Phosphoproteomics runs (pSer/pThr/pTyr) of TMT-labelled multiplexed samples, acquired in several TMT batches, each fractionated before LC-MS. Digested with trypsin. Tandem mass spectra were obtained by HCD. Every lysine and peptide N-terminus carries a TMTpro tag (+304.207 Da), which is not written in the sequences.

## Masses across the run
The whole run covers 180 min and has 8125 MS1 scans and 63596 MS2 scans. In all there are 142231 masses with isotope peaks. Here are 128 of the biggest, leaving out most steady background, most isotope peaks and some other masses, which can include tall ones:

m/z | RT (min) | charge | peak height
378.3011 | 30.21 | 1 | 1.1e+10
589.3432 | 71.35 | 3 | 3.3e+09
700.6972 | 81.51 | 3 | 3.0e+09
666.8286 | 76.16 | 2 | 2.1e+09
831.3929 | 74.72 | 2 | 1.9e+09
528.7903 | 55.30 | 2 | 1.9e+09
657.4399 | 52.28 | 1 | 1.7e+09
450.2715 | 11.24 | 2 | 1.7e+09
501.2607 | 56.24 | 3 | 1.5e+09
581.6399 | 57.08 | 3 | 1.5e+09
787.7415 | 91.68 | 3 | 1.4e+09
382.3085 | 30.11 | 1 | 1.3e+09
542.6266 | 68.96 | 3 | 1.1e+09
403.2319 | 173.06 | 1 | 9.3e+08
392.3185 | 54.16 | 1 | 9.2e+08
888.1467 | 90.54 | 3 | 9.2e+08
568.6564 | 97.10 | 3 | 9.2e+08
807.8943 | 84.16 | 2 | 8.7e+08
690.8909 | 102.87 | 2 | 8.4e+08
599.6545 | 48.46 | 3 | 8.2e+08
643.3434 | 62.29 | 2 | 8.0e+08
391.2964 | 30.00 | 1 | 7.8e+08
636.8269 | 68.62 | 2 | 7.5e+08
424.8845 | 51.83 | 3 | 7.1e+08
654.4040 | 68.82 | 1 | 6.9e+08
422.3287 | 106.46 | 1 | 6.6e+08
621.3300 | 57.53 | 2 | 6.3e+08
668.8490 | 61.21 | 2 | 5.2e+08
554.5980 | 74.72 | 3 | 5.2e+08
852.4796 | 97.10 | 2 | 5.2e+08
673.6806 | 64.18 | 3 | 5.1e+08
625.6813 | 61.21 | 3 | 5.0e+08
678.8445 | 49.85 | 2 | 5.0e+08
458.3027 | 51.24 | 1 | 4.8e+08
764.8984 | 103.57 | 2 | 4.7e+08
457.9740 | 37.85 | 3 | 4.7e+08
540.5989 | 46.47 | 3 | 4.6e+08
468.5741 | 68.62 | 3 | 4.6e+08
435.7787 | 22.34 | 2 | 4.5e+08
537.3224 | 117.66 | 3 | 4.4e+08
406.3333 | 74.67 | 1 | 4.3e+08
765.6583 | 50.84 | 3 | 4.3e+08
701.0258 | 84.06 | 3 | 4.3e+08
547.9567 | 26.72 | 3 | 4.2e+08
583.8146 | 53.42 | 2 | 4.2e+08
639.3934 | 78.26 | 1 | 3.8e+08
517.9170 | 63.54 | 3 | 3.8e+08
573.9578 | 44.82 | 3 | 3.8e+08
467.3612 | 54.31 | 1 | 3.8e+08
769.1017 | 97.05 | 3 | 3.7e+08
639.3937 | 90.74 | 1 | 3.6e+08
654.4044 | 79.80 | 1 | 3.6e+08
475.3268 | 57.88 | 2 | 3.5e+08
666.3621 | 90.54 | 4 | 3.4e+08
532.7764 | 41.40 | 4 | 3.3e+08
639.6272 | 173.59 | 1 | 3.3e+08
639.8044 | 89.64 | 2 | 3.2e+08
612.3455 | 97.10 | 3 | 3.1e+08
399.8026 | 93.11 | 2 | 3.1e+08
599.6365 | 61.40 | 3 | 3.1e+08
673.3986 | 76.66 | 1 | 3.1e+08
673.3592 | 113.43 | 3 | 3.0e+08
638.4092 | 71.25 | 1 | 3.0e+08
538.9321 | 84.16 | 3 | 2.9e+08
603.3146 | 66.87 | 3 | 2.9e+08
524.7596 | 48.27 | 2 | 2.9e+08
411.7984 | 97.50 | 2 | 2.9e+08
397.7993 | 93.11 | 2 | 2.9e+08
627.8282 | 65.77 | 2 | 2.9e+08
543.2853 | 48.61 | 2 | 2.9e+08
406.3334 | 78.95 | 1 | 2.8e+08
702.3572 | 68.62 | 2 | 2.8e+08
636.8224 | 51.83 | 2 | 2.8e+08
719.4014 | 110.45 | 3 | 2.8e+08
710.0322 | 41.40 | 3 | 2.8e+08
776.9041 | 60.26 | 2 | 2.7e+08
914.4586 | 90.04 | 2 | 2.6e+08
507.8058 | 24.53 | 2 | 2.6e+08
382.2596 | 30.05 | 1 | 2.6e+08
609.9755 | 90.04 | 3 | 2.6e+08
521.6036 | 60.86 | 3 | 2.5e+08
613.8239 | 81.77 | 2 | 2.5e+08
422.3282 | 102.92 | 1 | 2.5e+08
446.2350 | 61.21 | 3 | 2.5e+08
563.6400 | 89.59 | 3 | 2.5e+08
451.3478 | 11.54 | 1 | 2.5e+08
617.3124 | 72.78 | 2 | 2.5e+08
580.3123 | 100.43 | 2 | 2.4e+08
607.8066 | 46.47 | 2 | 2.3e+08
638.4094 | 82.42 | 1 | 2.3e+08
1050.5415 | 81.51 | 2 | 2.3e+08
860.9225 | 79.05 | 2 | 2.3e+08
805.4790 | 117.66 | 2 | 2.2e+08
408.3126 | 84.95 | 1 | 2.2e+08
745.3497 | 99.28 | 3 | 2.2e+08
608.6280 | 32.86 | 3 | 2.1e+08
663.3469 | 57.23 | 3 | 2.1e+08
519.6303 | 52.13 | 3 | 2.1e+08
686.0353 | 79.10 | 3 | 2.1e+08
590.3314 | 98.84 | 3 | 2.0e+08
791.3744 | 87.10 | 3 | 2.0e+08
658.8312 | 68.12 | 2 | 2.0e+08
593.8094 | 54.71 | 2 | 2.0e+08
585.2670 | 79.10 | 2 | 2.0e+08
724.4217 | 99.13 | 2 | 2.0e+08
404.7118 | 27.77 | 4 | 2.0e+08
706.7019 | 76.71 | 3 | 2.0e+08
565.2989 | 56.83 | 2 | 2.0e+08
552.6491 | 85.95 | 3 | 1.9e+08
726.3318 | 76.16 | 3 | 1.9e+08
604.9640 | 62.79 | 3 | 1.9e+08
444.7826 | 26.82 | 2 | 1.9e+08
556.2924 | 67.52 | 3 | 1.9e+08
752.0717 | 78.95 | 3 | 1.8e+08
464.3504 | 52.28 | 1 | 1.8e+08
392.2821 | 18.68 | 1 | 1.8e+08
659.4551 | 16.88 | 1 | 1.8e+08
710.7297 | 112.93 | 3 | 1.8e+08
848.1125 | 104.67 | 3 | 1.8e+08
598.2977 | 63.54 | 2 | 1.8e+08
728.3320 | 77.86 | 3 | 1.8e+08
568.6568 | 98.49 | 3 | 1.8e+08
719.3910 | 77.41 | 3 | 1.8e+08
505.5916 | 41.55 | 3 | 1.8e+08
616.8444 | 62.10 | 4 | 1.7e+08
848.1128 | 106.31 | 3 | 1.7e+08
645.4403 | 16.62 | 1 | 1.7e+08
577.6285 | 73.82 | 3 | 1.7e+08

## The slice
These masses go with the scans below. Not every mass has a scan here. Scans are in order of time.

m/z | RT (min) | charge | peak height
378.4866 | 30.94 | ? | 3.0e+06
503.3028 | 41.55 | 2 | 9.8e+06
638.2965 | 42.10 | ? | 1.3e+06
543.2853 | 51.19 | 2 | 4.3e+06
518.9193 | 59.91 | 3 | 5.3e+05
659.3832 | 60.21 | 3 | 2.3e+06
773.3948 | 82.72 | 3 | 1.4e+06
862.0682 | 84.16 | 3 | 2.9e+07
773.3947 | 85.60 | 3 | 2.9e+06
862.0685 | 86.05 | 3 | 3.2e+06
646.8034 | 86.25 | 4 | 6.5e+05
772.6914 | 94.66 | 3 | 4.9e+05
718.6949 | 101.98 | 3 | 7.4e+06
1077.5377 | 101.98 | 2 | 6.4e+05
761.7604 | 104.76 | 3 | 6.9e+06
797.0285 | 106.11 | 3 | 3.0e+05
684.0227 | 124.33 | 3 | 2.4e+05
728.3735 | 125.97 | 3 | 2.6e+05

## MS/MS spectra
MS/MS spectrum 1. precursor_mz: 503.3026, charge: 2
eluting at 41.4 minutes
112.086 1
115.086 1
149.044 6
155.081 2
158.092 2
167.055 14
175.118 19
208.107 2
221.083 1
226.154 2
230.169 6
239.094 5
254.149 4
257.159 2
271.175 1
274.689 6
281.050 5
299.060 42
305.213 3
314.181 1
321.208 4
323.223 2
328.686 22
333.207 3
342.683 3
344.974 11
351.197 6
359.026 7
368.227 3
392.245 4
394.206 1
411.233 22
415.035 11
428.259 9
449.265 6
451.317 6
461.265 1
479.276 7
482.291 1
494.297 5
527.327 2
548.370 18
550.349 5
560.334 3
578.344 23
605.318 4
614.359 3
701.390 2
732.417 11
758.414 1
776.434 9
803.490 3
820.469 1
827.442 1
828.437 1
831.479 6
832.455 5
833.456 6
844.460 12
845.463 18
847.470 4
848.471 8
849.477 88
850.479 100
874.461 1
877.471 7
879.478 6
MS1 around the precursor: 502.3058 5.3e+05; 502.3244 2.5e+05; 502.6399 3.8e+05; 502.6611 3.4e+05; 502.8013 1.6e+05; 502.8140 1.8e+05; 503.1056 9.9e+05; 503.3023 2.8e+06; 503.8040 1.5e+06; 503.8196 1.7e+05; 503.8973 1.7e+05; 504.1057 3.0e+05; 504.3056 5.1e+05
Ion assignments:
* 112.09 = imm. R-NH3
* 158.09 = y1-NH3
* 175.12 = y1
* 254.15 = int VPG
* 257.16 = y2-NH3
* 305.21 = cleaved tag
* 314.18 = y3-NH3
* 392.25 = b1
* 411.23 = y4-NH3
* 428.26 = y4
* 461.27 = b2-H2O
* 479.28 = b2
* 494.30 = parent-H2O++
* 527.33 = y5
* 550.35 = a3
* 560.33 = b3-H2O
* 578.34 = b3
* 614.36 = y6
* 732.42 = b5
* 803.49 = a6
* 831.48 = b6
Potential peptides: {"SSVPGVR": "95%"}

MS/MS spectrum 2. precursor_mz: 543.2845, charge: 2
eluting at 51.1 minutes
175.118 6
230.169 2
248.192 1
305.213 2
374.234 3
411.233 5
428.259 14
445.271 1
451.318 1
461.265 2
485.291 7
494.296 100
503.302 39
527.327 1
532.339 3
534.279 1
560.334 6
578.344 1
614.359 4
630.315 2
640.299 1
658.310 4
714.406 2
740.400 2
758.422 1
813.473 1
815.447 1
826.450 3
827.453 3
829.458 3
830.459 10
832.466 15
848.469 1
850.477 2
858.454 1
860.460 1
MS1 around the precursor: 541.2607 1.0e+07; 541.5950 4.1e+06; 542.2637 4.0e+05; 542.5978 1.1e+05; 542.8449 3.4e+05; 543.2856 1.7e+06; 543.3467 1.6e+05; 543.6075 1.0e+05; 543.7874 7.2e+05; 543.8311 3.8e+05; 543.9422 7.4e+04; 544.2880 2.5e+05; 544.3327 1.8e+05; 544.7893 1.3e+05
Compared with scan 1, the neutral mass is about 79.96 Da heavier. Shared peaks include that scan's y1, y4, y5 and y6. Shifted by that mass: scan 1's b3 to 658.31.
Ion assignments:
* 175.12 = y1
* 305.21 = cleaved tag
* 411.23 = y4-NH3
* 428.26 = y4
* 461.27 = b2-H3PO4
* 494.30 = parent-H3PO4++
* 527.33 = y5
* 534.28 = parent-H2O++
* 560.33 = b3-H3PO4
* 614.36 = y6
* 630.32 = a3
* 640.30 = b3-H2O
* 658.31 = b3
* 714.41 = b5-H3PO4
* 813.47 = b6-H3PO4
Potential peptides: {"S[Phospho]SVPGVR": "98%"}

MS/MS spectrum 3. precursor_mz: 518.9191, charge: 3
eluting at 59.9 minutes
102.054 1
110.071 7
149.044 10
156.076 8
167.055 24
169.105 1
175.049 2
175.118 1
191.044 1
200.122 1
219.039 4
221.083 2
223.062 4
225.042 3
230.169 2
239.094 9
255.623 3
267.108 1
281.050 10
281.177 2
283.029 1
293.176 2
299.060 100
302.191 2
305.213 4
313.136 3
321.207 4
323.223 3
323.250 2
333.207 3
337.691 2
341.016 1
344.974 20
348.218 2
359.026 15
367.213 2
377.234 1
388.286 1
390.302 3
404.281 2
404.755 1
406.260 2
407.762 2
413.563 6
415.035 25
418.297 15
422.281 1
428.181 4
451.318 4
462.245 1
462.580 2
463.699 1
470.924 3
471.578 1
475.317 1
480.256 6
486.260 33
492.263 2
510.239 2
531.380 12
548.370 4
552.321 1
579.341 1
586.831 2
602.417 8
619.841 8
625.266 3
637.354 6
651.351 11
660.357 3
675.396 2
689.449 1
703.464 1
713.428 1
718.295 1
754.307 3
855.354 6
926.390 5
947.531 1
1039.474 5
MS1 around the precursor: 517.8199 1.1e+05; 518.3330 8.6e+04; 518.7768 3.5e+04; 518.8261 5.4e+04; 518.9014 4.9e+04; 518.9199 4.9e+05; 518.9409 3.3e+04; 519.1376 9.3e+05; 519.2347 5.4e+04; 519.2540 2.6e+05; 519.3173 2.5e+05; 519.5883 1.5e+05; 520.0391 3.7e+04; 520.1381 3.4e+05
Ion assignments:
* 102.05 = imm. E
* 110.07 = imm. H
* 156.08 = y1
* 255.62 = y4-H3PO4++
* 267.11 = y2-H2O
* 305.21 = cleaved tag
* 313.14 = y5-H3PO4++
* 390.30 = a1
* 418.30 = b1
* 428.18 = y7-H3PO4++
* 463.70 = y8-H3PO4++
* 486.26 = parent-H3PO4+++
* 510.24 = y4-H3PO4
* 531.38 = b2
* 552.32 = b7++
* 586.83 = b8-H3PO4++
* 602.42 = b3
* 625.27 = y5-H3PO4
* 651.35 = b9-H3PO4++
* 703.46 = b4
* 754.31 = y6-H3PO4
* 855.35 = y7-H3PO4
* 926.39 = y8-H3PO4
* 947.53 = b6
* 1039.47 = y9-H3PO4
Potential peptides: {"ILATEDRS[Phospho]EH": "99%"}

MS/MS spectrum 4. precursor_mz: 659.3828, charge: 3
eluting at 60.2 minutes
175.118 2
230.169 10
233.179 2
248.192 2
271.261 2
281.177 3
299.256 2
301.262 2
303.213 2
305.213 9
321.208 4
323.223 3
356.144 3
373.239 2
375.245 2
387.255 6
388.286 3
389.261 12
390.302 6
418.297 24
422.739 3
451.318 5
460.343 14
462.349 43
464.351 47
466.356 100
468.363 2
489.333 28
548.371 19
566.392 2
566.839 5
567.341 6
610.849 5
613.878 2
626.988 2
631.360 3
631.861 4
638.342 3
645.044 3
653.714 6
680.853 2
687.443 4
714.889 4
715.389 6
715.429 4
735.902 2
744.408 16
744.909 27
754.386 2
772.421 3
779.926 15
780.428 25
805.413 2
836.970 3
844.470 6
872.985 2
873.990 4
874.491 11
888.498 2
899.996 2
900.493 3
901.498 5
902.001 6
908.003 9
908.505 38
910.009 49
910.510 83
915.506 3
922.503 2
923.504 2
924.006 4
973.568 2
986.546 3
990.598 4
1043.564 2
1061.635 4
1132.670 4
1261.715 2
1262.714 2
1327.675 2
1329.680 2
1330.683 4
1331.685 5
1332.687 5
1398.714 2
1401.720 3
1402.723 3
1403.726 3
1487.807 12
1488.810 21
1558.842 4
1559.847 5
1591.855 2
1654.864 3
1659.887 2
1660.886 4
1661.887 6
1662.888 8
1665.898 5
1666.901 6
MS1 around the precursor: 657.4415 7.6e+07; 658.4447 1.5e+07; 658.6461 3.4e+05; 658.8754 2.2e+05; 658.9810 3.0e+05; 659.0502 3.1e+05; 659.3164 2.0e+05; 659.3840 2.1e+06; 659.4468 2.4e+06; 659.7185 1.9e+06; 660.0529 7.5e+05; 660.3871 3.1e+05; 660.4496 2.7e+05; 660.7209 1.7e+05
Ion assignments: none
Potential peptides: no reliable match

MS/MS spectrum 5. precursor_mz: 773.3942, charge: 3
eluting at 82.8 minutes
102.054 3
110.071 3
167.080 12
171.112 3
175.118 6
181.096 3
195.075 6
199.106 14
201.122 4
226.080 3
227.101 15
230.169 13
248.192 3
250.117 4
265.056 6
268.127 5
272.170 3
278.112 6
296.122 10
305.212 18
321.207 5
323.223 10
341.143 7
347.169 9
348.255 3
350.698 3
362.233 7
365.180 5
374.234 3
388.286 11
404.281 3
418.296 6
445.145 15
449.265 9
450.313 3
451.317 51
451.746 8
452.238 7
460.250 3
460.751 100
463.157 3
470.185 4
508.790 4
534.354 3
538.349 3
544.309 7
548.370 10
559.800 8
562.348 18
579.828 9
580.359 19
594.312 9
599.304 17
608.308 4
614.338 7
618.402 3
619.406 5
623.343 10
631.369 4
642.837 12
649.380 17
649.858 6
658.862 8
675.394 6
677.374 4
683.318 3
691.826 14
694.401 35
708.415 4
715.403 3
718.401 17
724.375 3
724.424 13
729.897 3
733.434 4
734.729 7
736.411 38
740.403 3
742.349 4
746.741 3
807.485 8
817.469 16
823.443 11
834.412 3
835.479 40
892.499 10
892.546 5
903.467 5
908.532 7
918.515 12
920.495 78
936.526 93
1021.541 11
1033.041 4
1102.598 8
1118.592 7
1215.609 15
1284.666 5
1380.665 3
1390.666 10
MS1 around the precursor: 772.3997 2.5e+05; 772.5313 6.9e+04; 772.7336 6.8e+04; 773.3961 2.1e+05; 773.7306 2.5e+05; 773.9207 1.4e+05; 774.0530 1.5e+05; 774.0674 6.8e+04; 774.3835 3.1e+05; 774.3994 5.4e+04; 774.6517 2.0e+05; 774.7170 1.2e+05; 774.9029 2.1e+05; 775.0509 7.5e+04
Ion assignments:
* 102.05 = imm. E
* 171.11 = int TP-CO
* 181.10 = int TP-H2O
* 199.11 = int TP
* 201.12 = int SL
* 227.10 = int PE
* 265.06 = int PS[Phospho]
* 305.21 = cleaved tag
* 341.14 = int PEN
* 362.23 = b1
* 449.27 = b2
* 451.32 = y1
* 451.75 = y5-H2O++
* 452.24 = y5-NH3++
* 460.75 = y5++
* 463.16 = int TPS[Phospho]P
* 470.19 = int PENE
* 534.35 = a3
* 559.80 = y7++
* 562.35 = b3
* 580.36 = y2
* 594.31 = y8-H3PO4++
* 631.37 = b4-H2O
* 642.84 = y9-H3PO4++
* 649.38 = b4
* 677.37 = y3-NH3
* 683.32 = y9-NH3++
* 691.83 = y9++
* 694.40 = y3
* 708.42 = a5
* 718.40 = b5-H2O
* 736.41 = b5
* 742.35 = y10++
* 807.49 = a6
* 817.47 = b6-H2O
* 823.44 = y4
* 835.48 = b6
* 903.47 = y5-NH3
* 908.53 = a7
* 918.52 = b7-H2O
* 920.50 = y5
* 936.53 = b7
* 1021.54 = y6
* 1102.60 = b9-H3PO4
* 1118.59 = y7
* 1284.67 = y9-H3PO4
* 1380.67 = b11-H2O
Potential peptides: {"GSLSSVTPS[Phospho]PTPENEK": "99%"}

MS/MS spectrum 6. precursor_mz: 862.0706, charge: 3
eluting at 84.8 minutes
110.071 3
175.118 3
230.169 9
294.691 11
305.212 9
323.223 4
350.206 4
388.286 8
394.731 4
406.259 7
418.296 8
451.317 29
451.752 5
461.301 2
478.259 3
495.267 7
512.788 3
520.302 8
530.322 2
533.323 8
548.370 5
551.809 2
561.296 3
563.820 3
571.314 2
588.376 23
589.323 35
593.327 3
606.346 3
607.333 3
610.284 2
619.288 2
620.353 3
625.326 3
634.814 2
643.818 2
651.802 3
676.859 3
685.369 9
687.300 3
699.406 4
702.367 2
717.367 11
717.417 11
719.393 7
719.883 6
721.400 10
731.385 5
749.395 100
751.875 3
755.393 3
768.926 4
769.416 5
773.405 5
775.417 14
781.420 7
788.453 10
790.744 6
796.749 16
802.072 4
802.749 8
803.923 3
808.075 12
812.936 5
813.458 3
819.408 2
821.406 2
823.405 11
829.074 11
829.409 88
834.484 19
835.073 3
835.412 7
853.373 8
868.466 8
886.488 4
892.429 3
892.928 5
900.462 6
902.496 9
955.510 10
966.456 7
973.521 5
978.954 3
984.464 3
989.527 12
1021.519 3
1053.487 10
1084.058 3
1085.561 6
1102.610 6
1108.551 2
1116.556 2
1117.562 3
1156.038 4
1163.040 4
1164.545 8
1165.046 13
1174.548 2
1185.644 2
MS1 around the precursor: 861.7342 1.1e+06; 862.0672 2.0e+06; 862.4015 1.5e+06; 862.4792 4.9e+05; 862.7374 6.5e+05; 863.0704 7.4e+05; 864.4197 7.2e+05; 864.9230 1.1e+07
Ion assignments:
* 110.07 = imm. H
* 294.69 = y2++
* 305.21 = cleaved tag
* 350.21 = y3-H2O++
* 394.73 = y4++
* 406.26 = b1
* 451.32 = y1
* 451.75 = y5++
* 495.27 = y6++
* 520.30 = b2
* 551.81 = y7++
* 588.38 = y2
* 589.32 = b3-H3PO4
* 593.33 = y8-CH4SO++
* 625.33 = y8++
* 685.37 = y10-CH4SO++
* 687.30 = b3
* 699.41 = y3-H2O
* 717.37 = y10++
* 717.42 = y3
* 751.88 = y11-H3PO4++
* 773.41 = b5-H3PO4
* 788.45 = y4
* 829.41 = parent-H3PO4+++
* 853.37 = b5-H2O
* 886.49 = b6-H3PO4
* 900.46 = y14-H3PO4++
* 902.50 = y5
* 966.46 = b6-H2O
* 984.46 = b6
* 989.53 = y6
* 1053.49 = b7-H3PO4
* 1102.61 = y7
* 1185.64 = y8-CH4SO
Potential peptides: {"TNS[Phospho]PSIS[Phospho]PSM[Oxidation]LSNAEHK": "95%", "TNS[Phospho]PSISPS[Phospho]M[Oxidation]LSNAEHK": "5%"}
The site of the modification is ambiguous.

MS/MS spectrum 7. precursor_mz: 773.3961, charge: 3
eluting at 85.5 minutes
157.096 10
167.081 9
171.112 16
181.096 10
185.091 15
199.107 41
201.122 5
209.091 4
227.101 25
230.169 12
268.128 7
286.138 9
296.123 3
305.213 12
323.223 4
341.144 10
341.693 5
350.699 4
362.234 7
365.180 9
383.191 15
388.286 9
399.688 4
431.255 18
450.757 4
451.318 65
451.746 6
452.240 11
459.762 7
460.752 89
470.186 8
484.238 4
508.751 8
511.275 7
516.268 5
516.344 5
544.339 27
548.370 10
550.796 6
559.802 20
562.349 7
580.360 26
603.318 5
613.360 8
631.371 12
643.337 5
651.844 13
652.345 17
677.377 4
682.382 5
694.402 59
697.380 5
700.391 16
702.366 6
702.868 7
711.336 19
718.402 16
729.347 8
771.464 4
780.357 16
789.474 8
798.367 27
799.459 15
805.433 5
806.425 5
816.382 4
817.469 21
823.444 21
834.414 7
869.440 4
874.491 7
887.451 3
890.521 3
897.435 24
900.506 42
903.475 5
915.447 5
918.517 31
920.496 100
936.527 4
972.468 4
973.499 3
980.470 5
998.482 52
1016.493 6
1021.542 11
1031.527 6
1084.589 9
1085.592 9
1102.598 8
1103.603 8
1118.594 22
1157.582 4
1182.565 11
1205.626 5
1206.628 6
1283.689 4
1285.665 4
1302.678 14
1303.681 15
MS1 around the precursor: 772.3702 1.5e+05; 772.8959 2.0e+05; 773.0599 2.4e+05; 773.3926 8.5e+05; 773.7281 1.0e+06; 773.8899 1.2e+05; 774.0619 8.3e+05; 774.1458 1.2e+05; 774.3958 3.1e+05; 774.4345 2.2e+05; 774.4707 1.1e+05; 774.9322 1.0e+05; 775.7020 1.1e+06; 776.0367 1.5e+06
The same precursor as scan 5, but 3 min later. A modification may sit on another residue here, which would move the fragments between the two sites. Recurring here: scan 5's y2, y3, y4, y5, y5++, y6, y7 and y7++.
Ion assignments:
* 157.10 = int PS-CO
* 167.08 = int PS-H2O
* 171.11 = int TP-CO
* 181.10 = int TP-H2O
* 185.09 = int PS
* 199.11 = int TP
* 201.12 = int LS
* 209.09 = int PE-H2O
* 227.10 = int PE
* 268.13 = int TPS-H2O
* 286.14 = int TPS
* 305.21 = cleaved tag
* 341.14 = int PEN
* 362.23 = b1
* 383.19 = int TPSP
* 431.26 = b2-H3PO4
* 451.32 = y1
* 451.75 = y5-H2O++
* 452.24 = y5-NH3++
* 460.75 = y5++
* 470.19 = int PENE
* 511.28 = y6++
* 544.34 = b3-H3PO4
* 550.80 = y7-H2O++
* 559.80 = y7++
* 562.35 = y2-H2O
* 580.36 = y2
* 603.32 = y8++
* 631.37 = b4-H3PO4
* 651.84 = y9++
* 652.35 = y9++ 13C
* 677.38 = y3-NH3
* 694.40 = y3
* 702.37 = y10++
* 702.87 = y10++ 13C
* 711.34 = b4-H2O
* 718.40 = b5-H3PO4
* 729.35 = b4
* 798.37 = b5-H2O
* 805.43 = y4-H2O
* 806.43 = y4-NH3
* 816.38 = b5
* 817.47 = b6-H3PO4
* 823.44 = y4
* 887.45 = a6
* 897.44 = b6-H2O
* 903.48 = y5-NH3
* 915.45 = b6
* 918.52 = b7-H3PO4
* 920.50 = y5
* 998.48 = b7-H2O
* 1016.49 = b7
* 1021.54 = y6
* 1102.60 = b9-H3PO4
* 1103.60 = b9-H3PO4 13C
* 1118.59 = y7
* 1182.57 = b9-H2O
* 1205.63 = y8
* 1206.63 = y8 13C
* 1302.68 = y9
* 1303.68 = y9 13C
Potential peptides: {"GS[Phospho]LSSVTPSPTPENEK": "99%"}

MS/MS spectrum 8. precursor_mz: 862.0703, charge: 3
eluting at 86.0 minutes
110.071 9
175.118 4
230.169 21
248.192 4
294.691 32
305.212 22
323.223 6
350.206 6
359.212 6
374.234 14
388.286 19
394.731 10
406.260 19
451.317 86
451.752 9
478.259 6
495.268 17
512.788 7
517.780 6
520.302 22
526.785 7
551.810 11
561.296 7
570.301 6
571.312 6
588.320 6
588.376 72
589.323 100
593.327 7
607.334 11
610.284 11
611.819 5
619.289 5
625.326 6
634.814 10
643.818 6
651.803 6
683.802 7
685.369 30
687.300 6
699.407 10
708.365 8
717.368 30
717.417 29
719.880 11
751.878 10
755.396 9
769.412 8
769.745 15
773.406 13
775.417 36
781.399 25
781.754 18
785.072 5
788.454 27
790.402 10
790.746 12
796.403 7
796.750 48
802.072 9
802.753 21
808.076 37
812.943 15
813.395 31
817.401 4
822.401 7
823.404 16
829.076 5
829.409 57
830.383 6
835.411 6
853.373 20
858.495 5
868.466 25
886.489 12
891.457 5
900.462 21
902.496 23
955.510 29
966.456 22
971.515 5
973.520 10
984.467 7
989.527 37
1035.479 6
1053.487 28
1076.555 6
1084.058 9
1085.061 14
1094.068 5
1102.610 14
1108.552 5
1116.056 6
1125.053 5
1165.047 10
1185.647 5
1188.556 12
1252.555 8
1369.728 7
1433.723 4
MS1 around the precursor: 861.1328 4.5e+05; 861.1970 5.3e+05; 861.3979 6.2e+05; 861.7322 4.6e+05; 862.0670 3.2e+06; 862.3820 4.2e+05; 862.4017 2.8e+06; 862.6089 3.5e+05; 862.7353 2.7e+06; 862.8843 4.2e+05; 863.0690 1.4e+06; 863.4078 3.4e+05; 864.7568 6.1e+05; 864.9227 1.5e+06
Same precursor as scan 6. Recurring here: that scan's y5, y5++, y6, y6++, y7, y7++, y8++ and y10++.
Ion assignments:
* 110.07 = imm. H
* 294.69 = y2++
* 305.21 = cleaved tag
* 350.21 = y3-H2O++
* 359.21 = y3++
* 394.73 = y4++
* 406.26 = b1
* 451.32 = y1
* 451.75 = y5++
* 495.27 = y6++
* 520.30 = b2
* 551.81 = y7++
* 588.38 = y2
* 589.32 = b3-H3PO4
* 593.33 = y8-CH4SO++
* 625.33 = y8++
* 685.37 = y10-CH4SO++
* 687.30 = b3
* 699.41 = y3-H2O
* 708.37 = y10-H2O++
* 717.37 = y10++
* 717.42 = y3
* 751.88 = y11-H3PO4++
* 773.41 = b5-H3PO4
* 788.45 = y4
* 829.41 = parent-H3PO4+++
* 853.37 = b5-H2O
* 886.49 = b6-H3PO4
* 900.46 = y14-H3PO4++
* 902.50 = y5
* 966.46 = b6-H2O
* 971.52 = y6-H2O
* 984.47 = b6
* 989.53 = y6
* 1053.49 = b7-H3PO4
* 1102.61 = y7
* 1185.65 = y8-CH4SO
* 1369.73 = y10-CH4SO
* 1433.72 = y10
Potential peptides: {"TNS[Phospho]PSIS[Phospho]PSM[Oxidation]LSNAEHK": "90%", "TNS[Phospho]PSISPS[Phospho]M[Oxidation]LSNAEHK": "5%"}
The site of the modification is ambiguous.

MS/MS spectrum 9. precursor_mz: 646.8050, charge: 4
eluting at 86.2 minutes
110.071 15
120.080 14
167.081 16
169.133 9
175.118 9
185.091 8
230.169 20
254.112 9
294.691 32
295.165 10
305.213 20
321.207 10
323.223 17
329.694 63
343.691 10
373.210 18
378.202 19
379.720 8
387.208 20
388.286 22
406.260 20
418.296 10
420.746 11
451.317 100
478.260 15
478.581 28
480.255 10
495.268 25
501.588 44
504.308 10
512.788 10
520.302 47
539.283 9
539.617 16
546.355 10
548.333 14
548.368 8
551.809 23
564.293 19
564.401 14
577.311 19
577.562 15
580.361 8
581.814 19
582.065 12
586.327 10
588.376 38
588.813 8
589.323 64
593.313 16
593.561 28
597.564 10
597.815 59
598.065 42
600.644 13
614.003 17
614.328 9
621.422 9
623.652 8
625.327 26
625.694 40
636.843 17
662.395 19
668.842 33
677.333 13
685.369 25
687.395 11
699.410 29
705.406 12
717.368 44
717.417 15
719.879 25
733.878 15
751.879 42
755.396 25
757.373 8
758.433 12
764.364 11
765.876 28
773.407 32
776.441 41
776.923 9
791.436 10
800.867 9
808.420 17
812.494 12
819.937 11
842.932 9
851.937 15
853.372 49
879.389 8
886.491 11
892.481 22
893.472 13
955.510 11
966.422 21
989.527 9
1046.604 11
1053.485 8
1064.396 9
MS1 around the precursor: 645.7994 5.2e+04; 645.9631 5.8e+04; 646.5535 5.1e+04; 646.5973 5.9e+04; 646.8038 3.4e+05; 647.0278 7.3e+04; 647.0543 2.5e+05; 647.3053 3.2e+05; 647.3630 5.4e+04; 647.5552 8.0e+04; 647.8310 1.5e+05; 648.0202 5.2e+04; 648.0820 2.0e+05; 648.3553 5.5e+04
Same neutral mass as scan 6, in a different charge state. Recurring here: that scan's y2, y2++, y3, y6, y6++, y7++, y8++ and y10++.
Ion assignments:
* 110.07 = imm. H
* 294.69 = y2++
* 305.21 = cleaved tag
* 406.26 = b1
* 451.32 = y1
* 478.58 = y10+++
* 495.27 = y6++
* 520.30 = b2
* 551.81 = y7++
* 588.38 = y2
* 589.32 = b3-H3PO4
* 625.33 = y8++
* 636.84 = y9-CH4SO++
* 668.84 = y9++
* 685.37 = y10-CH4SO++
* 699.41 = y3-H2O
* 717.37 = y10++
* 717.42 = y3
* 751.88 = y11-H3PO4++
* 773.41 = b5-H3PO4
* 800.87 = y11++
* 808.42 = y12-H3PO4++
* 851.94 = y13-H3PO4++
* 853.37 = b5-H2O
* 886.49 = b6-H3PO4
* 989.53 = y6
* 1053.49 = b7-H3PO4
Potential peptides: {"TNS[Phospho]PSIS[Phospho]PSM[Oxidation]LSNAEHK": "99%"}

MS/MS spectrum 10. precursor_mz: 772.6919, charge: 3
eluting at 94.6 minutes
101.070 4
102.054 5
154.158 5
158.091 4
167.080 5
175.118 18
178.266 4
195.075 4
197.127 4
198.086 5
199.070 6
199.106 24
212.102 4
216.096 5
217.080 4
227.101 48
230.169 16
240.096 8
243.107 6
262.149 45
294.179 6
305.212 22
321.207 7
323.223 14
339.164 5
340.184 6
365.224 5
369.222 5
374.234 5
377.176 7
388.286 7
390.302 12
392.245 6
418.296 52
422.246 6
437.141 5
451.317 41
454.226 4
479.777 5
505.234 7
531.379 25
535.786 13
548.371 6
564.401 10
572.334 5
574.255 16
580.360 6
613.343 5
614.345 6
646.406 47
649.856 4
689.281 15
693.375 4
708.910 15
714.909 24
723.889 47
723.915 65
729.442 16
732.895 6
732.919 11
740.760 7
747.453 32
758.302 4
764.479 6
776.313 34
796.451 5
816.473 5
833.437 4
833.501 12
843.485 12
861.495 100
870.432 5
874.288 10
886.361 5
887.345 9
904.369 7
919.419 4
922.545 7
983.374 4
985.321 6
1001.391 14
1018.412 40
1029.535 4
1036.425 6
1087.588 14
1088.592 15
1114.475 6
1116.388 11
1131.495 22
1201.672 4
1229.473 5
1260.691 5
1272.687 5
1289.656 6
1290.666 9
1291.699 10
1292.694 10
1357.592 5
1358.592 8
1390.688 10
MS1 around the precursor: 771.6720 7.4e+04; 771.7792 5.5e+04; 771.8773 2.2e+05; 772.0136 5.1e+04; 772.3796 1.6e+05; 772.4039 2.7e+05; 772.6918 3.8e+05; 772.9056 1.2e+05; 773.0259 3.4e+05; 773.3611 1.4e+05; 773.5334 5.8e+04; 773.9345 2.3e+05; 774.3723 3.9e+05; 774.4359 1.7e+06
Ion assignments:
* 101.07 = imm. Q
* 102.05 = imm. E
* 158.09 = y1-NH3
* 175.12 = y1
* 198.09 = int TN-H2O
* 199.07 = int DT-H2O
* 199.11 = int PE-CO
* 212.10 = int NP
* 216.10 = int TN
* 217.08 = int DT
* 227.10 = int PE
* 243.11 = int NQ
* 262.15 = y2
* 305.21 = cleaved tag
* 340.18 = int PEI
* 377.18 = y3
* 390.30 = a1
* 418.30 = b1
* 454.23 = int NPEI
* 505.23 = y4
* 531.38 = b2
* 574.26 = y5-H3PO4
* 646.41 = b3
* 689.28 = y6-H3PO4
* 729.44 = b4-H2O
* 747.45 = b4
* 776.31 = y7-H3PO4
* 833.50 = a5
* 843.49 = b5-H2O
* 861.50 = b5
* 874.29 = y7
* 904.37 = y8-H3PO4
* 985.32 = y8-NH3
* 1018.41 = y9-H3PO4
* 1087.59 = b7
* 1088.59 = b7 13C
* 1116.39 = y9
* 1131.50 = y10-H3PO4
* 1229.47 = y10
* 1357.59 = y12-H3PO4
Potential peptides: {"LLDTNPEINQSDS[Phospho]QDSR": "98%"}

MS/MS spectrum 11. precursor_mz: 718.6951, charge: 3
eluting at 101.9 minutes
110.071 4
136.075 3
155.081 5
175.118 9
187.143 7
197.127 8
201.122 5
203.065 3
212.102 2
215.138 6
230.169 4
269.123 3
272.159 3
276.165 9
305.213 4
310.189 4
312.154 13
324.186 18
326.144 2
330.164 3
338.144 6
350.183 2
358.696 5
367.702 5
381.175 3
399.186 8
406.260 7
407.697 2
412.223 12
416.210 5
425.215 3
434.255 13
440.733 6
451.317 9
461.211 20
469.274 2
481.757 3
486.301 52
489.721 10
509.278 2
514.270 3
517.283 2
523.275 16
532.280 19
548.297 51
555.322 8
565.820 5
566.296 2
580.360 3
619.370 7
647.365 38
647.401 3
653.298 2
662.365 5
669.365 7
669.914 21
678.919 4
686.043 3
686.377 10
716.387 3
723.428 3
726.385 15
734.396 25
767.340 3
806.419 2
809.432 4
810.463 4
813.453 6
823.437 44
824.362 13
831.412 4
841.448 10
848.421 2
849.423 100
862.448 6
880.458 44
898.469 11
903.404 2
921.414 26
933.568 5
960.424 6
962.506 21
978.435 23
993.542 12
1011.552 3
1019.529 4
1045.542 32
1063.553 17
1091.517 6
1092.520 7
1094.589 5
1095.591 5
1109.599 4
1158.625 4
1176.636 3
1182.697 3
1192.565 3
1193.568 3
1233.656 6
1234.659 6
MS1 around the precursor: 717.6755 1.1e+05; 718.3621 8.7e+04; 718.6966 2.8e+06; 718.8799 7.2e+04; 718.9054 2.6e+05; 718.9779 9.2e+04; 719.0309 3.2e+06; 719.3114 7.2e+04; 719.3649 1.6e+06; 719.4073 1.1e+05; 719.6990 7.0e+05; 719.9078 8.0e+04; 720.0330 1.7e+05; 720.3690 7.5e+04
Ion assignments:
* 155.08 = int GP
* 175.12 = y1
* 187.14 = int LT-CO
* 197.13 = int LT-H2O
* 203.07 = int SD
* 212.10 = int GPG
* 215.14 = int LT
* 269.12 = int PGN
* 272.16 = int TLG
* 276.17 = y2
* 305.21 = cleaved tag
* 312.15 = int DLT-H2O
* 326.14 = int GPGN
* 330.16 = int DLT
* 406.26 = a1
* 412.22 = y8-H3PO4++
* 434.26 = b1
* 440.73 = y9-H3PO4++
* 461.21 = y8++
* 469.27 = y4-NH3
* 486.30 = y4
* 489.72 = y9++
* 548.30 = b2
* 555.32 = y5-H3PO4
* 619.37 = a3
* 647.37 = b3
* 653.30 = y5
* 669.37 = y6-H3PO4
* 716.39 = b4-H2O
* 726.39 = y7-H3PO4
* 734.40 = b4
* 767.34 = y6
* 823.44 = y8-H3PO4
* 824.36 = y7
* 831.41 = b5-H2O
* 849.42 = b5
* 880.46 = y9-H3PO4
* 903.40 = y8-H2O
* 921.41 = y8
* 960.42 = y9-H2O
* 962.51 = b6
* 978.44 = y9
* 993.54 = y10-H3PO4
* 1045.54 = b7-H2O
* 1063.55 = b7
* 1091.52 = y10
* 1092.52 = y10 13C
* 1094.59 = y11-H3PO4
* 1095.59 = y11-H3PO4 13C
* 1158.63 = b8-H2O
* 1176.64 = b8
* 1192.57 = y11
* 1193.57 = y11 13C
* 1233.66 = b9
* 1234.66 = b9 13C
Potential peptides: {"ENVSDLTLGPGNS[Phospho]PITR": "99%"}

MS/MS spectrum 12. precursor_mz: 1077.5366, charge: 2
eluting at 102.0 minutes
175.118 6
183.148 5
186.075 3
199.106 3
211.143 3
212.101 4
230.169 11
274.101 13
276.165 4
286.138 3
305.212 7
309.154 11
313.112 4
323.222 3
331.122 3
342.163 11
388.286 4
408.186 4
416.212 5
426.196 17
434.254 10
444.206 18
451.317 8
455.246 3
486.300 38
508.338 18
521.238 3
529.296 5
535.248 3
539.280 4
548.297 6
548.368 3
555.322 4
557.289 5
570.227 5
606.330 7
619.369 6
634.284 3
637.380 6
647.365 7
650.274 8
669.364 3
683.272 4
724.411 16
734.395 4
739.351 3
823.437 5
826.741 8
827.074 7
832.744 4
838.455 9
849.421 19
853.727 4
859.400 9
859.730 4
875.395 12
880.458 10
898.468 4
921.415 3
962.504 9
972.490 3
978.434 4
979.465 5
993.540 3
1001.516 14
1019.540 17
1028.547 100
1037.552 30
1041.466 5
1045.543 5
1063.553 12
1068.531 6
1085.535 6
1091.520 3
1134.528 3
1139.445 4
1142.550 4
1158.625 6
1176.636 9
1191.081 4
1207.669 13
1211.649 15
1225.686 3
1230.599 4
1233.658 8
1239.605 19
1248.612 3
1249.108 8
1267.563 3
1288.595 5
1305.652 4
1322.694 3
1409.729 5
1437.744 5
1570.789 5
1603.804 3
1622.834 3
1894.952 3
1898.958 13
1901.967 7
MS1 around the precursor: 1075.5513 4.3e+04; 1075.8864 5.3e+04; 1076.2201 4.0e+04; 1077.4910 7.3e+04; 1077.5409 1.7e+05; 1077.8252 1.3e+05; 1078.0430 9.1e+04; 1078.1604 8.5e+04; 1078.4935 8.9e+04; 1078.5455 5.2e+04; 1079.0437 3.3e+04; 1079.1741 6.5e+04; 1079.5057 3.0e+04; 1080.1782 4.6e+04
The same neutral mass as scan 11, in a different charge state and at about the same time. Recurring here: that scan's b8, b9, y1, y2, y4, y8, y9 and y10.
Ion assignments:
* 175.12 = y1
* 183.15 = int PI-CO
* 211.14 = int PI
* 212.10 = int GPG
* 276.17 = y2
* 305.21 = cleaved tag
* 434.25 = b1
* 486.30 = y4
* 548.30 = b2
* 555.32 = y5-H3PO4
* 619.37 = a3
* 647.37 = b3
* 669.36 = y6-H3PO4
* 734.40 = b4
* 823.44 = y8-H3PO4
* 849.42 = b5
* 880.46 = y9-H3PO4
* 921.42 = y8
* 962.50 = b6
* 978.43 = y9
* 993.54 = y10-H3PO4
* 1028.55 = parent-H3PO4++
* 1045.54 = b7-H2O
* 1063.55 = b7
* 1068.53 = parent-H2O++
* 1091.52 = y10
* 1158.63 = b8-H2O
* 1176.64 = b8
* 1207.67 = y12-H3PO4
* 1233.66 = b9
* 1305.65 = y12
* 1322.69 = y13-H3PO4
* 1409.73 = y14-H3PO4
* 1570.79 = b13-H3PO4
* 1622.83 = y16-H3PO4
Potential peptides: {"ENVSDLTLGPGNS[Phospho]PITR": "99%"}

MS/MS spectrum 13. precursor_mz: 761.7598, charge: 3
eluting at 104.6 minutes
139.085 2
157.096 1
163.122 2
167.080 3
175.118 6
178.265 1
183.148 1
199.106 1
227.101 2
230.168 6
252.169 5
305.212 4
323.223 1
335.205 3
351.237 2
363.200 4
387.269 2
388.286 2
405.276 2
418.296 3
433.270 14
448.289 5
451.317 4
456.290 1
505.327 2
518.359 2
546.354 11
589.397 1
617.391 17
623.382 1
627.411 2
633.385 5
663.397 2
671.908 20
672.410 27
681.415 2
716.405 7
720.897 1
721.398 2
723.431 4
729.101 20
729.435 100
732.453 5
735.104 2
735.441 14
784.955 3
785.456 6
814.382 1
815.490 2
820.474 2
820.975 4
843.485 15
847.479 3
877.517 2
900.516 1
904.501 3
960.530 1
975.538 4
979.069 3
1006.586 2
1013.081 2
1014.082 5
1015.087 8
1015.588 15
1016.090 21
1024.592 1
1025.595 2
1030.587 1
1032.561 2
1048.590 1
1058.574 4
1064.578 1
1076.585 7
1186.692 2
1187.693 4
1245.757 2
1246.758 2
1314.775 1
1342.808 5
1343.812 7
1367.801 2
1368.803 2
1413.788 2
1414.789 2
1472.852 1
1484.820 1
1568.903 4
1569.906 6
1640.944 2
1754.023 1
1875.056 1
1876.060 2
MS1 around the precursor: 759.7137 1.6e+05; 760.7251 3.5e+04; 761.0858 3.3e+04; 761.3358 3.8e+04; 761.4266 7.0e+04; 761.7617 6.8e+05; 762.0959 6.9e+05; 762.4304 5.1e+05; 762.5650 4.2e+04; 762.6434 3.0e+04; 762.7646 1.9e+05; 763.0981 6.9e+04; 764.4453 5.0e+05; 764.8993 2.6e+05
Ion assignments:
* 175.12 = y1
* 305.21 = cleaved tag
* 387.27 = y3
* 405.28 = a1
* 433.27 = b1
* 456.29 = y4-H3PO4
* 518.36 = a2
* 546.35 = b2
* 589.40 = a3
* 617.39 = b3
* 623.38 = y8-H3PO4++
* 627.41 = int PPK
* 671.91 = y9-H3PO4++
* 672.41 = y9-H3PO4++ 13C
* 716.41 = y6-H3PO4
* 720.90 = y9++
* 721.40 = y9++ 13C
* 729.10 = parent-H3PO4+++
* 735.44 = b8++
* 784.96 = y11-H3PO4++
* 785.46 = y11-H3PO4++ 13C
* 814.38 = y6
* 815.49 = a5
* 820.47 = y12-H3PO4++
* 820.98 = y12-H3PO4++ 13C
* 843.49 = b5
* 1245.76 = y8-H3PO4
* 1246.76 = y8-H3PO4 13C
* 1342.81 = y9-H3PO4
* 1343.81 = y9-H3PO4 13C
* 1568.90 = y11-H3PO4
* 1569.91 = y11-H3PO4 13C
Potential peptides: {"QIAPEPPKPYS[Phospho]LVR": "99%"}

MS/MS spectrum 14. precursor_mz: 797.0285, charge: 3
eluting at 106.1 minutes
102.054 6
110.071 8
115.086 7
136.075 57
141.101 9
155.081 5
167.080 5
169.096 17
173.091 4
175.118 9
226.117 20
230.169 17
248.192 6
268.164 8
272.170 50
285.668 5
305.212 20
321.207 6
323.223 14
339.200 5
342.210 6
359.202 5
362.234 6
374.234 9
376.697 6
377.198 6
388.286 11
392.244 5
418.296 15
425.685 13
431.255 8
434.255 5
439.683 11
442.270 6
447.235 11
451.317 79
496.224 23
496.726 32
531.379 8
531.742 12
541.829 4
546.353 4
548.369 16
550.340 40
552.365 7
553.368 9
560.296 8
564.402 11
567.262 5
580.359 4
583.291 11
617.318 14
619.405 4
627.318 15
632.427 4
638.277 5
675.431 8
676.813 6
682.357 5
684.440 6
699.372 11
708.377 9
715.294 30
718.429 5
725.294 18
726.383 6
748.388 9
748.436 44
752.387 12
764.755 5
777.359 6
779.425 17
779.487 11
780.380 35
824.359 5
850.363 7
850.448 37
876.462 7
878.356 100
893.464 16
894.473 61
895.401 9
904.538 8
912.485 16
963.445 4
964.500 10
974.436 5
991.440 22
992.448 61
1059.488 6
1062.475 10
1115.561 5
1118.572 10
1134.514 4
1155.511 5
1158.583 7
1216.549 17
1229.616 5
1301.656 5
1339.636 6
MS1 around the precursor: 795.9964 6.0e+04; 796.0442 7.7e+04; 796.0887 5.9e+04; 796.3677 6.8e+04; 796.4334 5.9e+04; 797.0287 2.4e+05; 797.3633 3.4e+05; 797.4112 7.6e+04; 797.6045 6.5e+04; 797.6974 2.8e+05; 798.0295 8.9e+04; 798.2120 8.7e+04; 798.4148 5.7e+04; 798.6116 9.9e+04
Ion assignments:
* 102.05 = imm. E
* 136.08 = imm. Y
* 141.10 = int PA-CO
* 155.08 = int AT-H2O
* 169.10 = int PA
* 173.09 = int AT
* 175.12 = y1
* 268.16 = int PAV
* 272.17 = y2
* 305.21 = cleaved tag
* 359.20 = y3
* 362.23 = b1
* 431.26 = b2-H3PO4
* 496.73 = y9++
* 560.30 = b3-H3PO4
* 617.32 = b4-H3PO4
* 627.32 = y6-H3PO4
* 715.29 = b4
* 725.29 = y6
* 726.38 = y7-H3PO4
* 780.38 = b5-H3PO4
* 824.36 = y7
* 850.36 = a5
* 878.36 = b5
* 893.46 = b6-H3PO4
* 894.47 = y9-H3PO4
* 895.40 = y8
* 963.45 = a6
* 964.50 = b7-H3PO4
* 974.44 = y9-H2O
* 991.44 = b6
* 992.45 = y9
* 1062.48 = b7
* 1155.51 = y10
* 1158.58 = y11-H3PO4
* 1216.55 = b9-H2O
* 1229.62 = y12-H3PO4
Potential peptides: {"GS[Phospho]EGYLAATYPAVGQT[Phospho]SPR": "50%", "GS[Phospho]EGYLAATYPAVGQTS[Phospho]PR": "45%"}
The site of the modification is ambiguous.

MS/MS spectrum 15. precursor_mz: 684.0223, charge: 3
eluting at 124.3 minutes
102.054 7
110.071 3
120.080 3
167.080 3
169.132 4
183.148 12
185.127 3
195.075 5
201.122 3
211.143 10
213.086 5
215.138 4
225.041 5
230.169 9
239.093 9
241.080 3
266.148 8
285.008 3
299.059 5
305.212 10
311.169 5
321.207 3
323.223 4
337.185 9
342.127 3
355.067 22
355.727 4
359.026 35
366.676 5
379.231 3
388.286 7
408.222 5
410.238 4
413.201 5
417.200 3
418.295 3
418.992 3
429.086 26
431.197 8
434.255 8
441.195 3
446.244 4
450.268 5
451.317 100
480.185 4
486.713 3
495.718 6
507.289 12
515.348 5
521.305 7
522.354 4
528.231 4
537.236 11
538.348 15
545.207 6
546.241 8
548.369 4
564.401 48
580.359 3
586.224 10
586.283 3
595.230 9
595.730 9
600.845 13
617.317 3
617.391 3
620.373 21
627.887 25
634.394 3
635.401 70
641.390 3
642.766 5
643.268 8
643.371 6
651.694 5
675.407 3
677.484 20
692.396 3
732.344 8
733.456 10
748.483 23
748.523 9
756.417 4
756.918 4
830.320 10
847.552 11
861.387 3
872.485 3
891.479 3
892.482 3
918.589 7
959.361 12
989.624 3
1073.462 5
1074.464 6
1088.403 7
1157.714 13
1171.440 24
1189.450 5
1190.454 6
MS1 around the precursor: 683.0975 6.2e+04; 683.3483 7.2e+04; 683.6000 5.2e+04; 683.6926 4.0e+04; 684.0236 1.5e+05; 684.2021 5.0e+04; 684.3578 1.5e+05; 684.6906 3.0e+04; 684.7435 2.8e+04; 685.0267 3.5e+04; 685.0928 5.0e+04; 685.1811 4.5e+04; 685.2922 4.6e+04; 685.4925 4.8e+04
Ion assignments:
* 102.05 = imm. E
* 305.21 = cleaved tag
* 434.26 = b1
* 451.32 = y1
* 564.40 = y2
* 617.32 = b4-H3PO4
* 677.48 = y3
* 732.34 = b5-H3PO4
* 748.52 = y4
* 830.32 = b5
* 861.39 = b6-H3PO4
* 959.36 = b6
* 1088.40 = b7
* 1171.44 = b8-H2O
* 1189.45 = b8
* 1190.45 = b8 13C
Potential peptides: {"EGS[Phospho]GDEETLALLK": "95%"}

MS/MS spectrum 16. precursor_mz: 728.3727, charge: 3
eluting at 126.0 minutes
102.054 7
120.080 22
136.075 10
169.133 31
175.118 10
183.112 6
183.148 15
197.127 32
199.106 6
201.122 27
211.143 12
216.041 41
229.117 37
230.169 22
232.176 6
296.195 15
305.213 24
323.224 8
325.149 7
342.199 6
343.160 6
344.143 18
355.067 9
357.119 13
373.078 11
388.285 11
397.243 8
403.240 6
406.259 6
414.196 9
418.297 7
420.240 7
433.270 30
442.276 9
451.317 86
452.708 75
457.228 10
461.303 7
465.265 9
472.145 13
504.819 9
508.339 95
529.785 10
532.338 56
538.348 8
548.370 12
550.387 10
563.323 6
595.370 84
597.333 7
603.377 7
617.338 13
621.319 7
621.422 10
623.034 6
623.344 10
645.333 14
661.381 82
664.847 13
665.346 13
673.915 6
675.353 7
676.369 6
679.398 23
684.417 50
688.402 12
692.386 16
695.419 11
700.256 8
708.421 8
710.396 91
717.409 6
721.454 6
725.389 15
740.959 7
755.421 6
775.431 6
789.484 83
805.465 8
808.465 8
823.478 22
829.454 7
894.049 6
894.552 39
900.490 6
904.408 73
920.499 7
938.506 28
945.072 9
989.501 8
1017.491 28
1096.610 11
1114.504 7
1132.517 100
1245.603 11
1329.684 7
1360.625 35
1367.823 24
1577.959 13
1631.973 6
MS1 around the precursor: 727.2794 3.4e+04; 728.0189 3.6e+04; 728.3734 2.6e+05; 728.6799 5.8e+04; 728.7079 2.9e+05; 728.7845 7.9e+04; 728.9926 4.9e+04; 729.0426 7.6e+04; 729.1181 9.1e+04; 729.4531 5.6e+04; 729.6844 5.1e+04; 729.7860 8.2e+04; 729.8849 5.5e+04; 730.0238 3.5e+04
Ion assignments:
* 102.05 = imm. E
* 136.08 = imm. Y
* 201.12 = int VE-CO
* 216.04 = imm. Y(ph)
* 229.12 = int VE
* 305.21 = cleaved tag
* 342.20 = int LDL
* 344.14 = int DLD
* 355.07 = int EY[Phospho]-H2O
* 357.12 = int Y[Phospho]L
* 373.08 = int EY[Phospho]
* 403.24 = y5-H2O++
* 433.27 = b1
* 451.32 = y1
* 457.23 = int LDLD
* 472.15 = int VEY[Phospho]
* 508.34 = y2
* 532.34 = b2
* 595.37 = y3
* 661.38 = b3
* 692.39 = y4-H2O
* 710.40 = y4
* 805.47 = y5-H2O
* 823.48 = y5
* 904.41 = b4
* 920.50 = y6-H2O
* 938.51 = y6
* 989.50 = a5
* 1017.49 = b5
* 1114.50 = b6-H2O
* 1132.52 = b6
* 1245.60 = b7
* 1360.63 = b8
Potential peptides: {"QVEY[Phospho]LDLDLDSGK": "99%"}

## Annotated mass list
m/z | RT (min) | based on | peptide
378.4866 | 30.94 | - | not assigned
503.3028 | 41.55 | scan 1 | SSVPGVR
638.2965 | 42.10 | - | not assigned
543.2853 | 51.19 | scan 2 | S[Phospho]SVPGVR
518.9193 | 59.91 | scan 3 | ILATEDRS[Phospho]EH
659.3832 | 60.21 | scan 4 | not assigned
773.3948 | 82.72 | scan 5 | GSLSSVTPS[Phospho]PTPENEK
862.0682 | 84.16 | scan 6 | TNS[Phospho]PSIS[Phospho]PSM[Oxidation]LSNAEHK (site uncertain)
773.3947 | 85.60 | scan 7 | GS[Phospho]LSSVTPSPTPENEK
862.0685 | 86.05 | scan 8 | TNS[Phospho]PSIS[Phospho]PSM[Oxidation]LSNAEHK (site uncertain)
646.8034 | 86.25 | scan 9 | TNS[Phospho]PSIS[Phospho]PSM[Oxidation]LSNAEHK
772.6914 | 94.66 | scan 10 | LLDTNPEINQSDS[Phospho]QDSR
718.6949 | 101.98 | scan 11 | ENVSDLTLGPGNS[Phospho]PITR
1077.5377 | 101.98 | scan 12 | ENVSDLTLGPGNS[Phospho]PITR
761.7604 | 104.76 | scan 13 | QIAPEPPKPYS[Phospho]LVR
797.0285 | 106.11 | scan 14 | GS[Phospho]EGYLAATYPAVGQT[Phospho]SPR (site uncertain)
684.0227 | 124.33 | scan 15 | EGS[Phospho]GDEETLALLK
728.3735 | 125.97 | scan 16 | QVEY[Phospho]LDLDLDSGK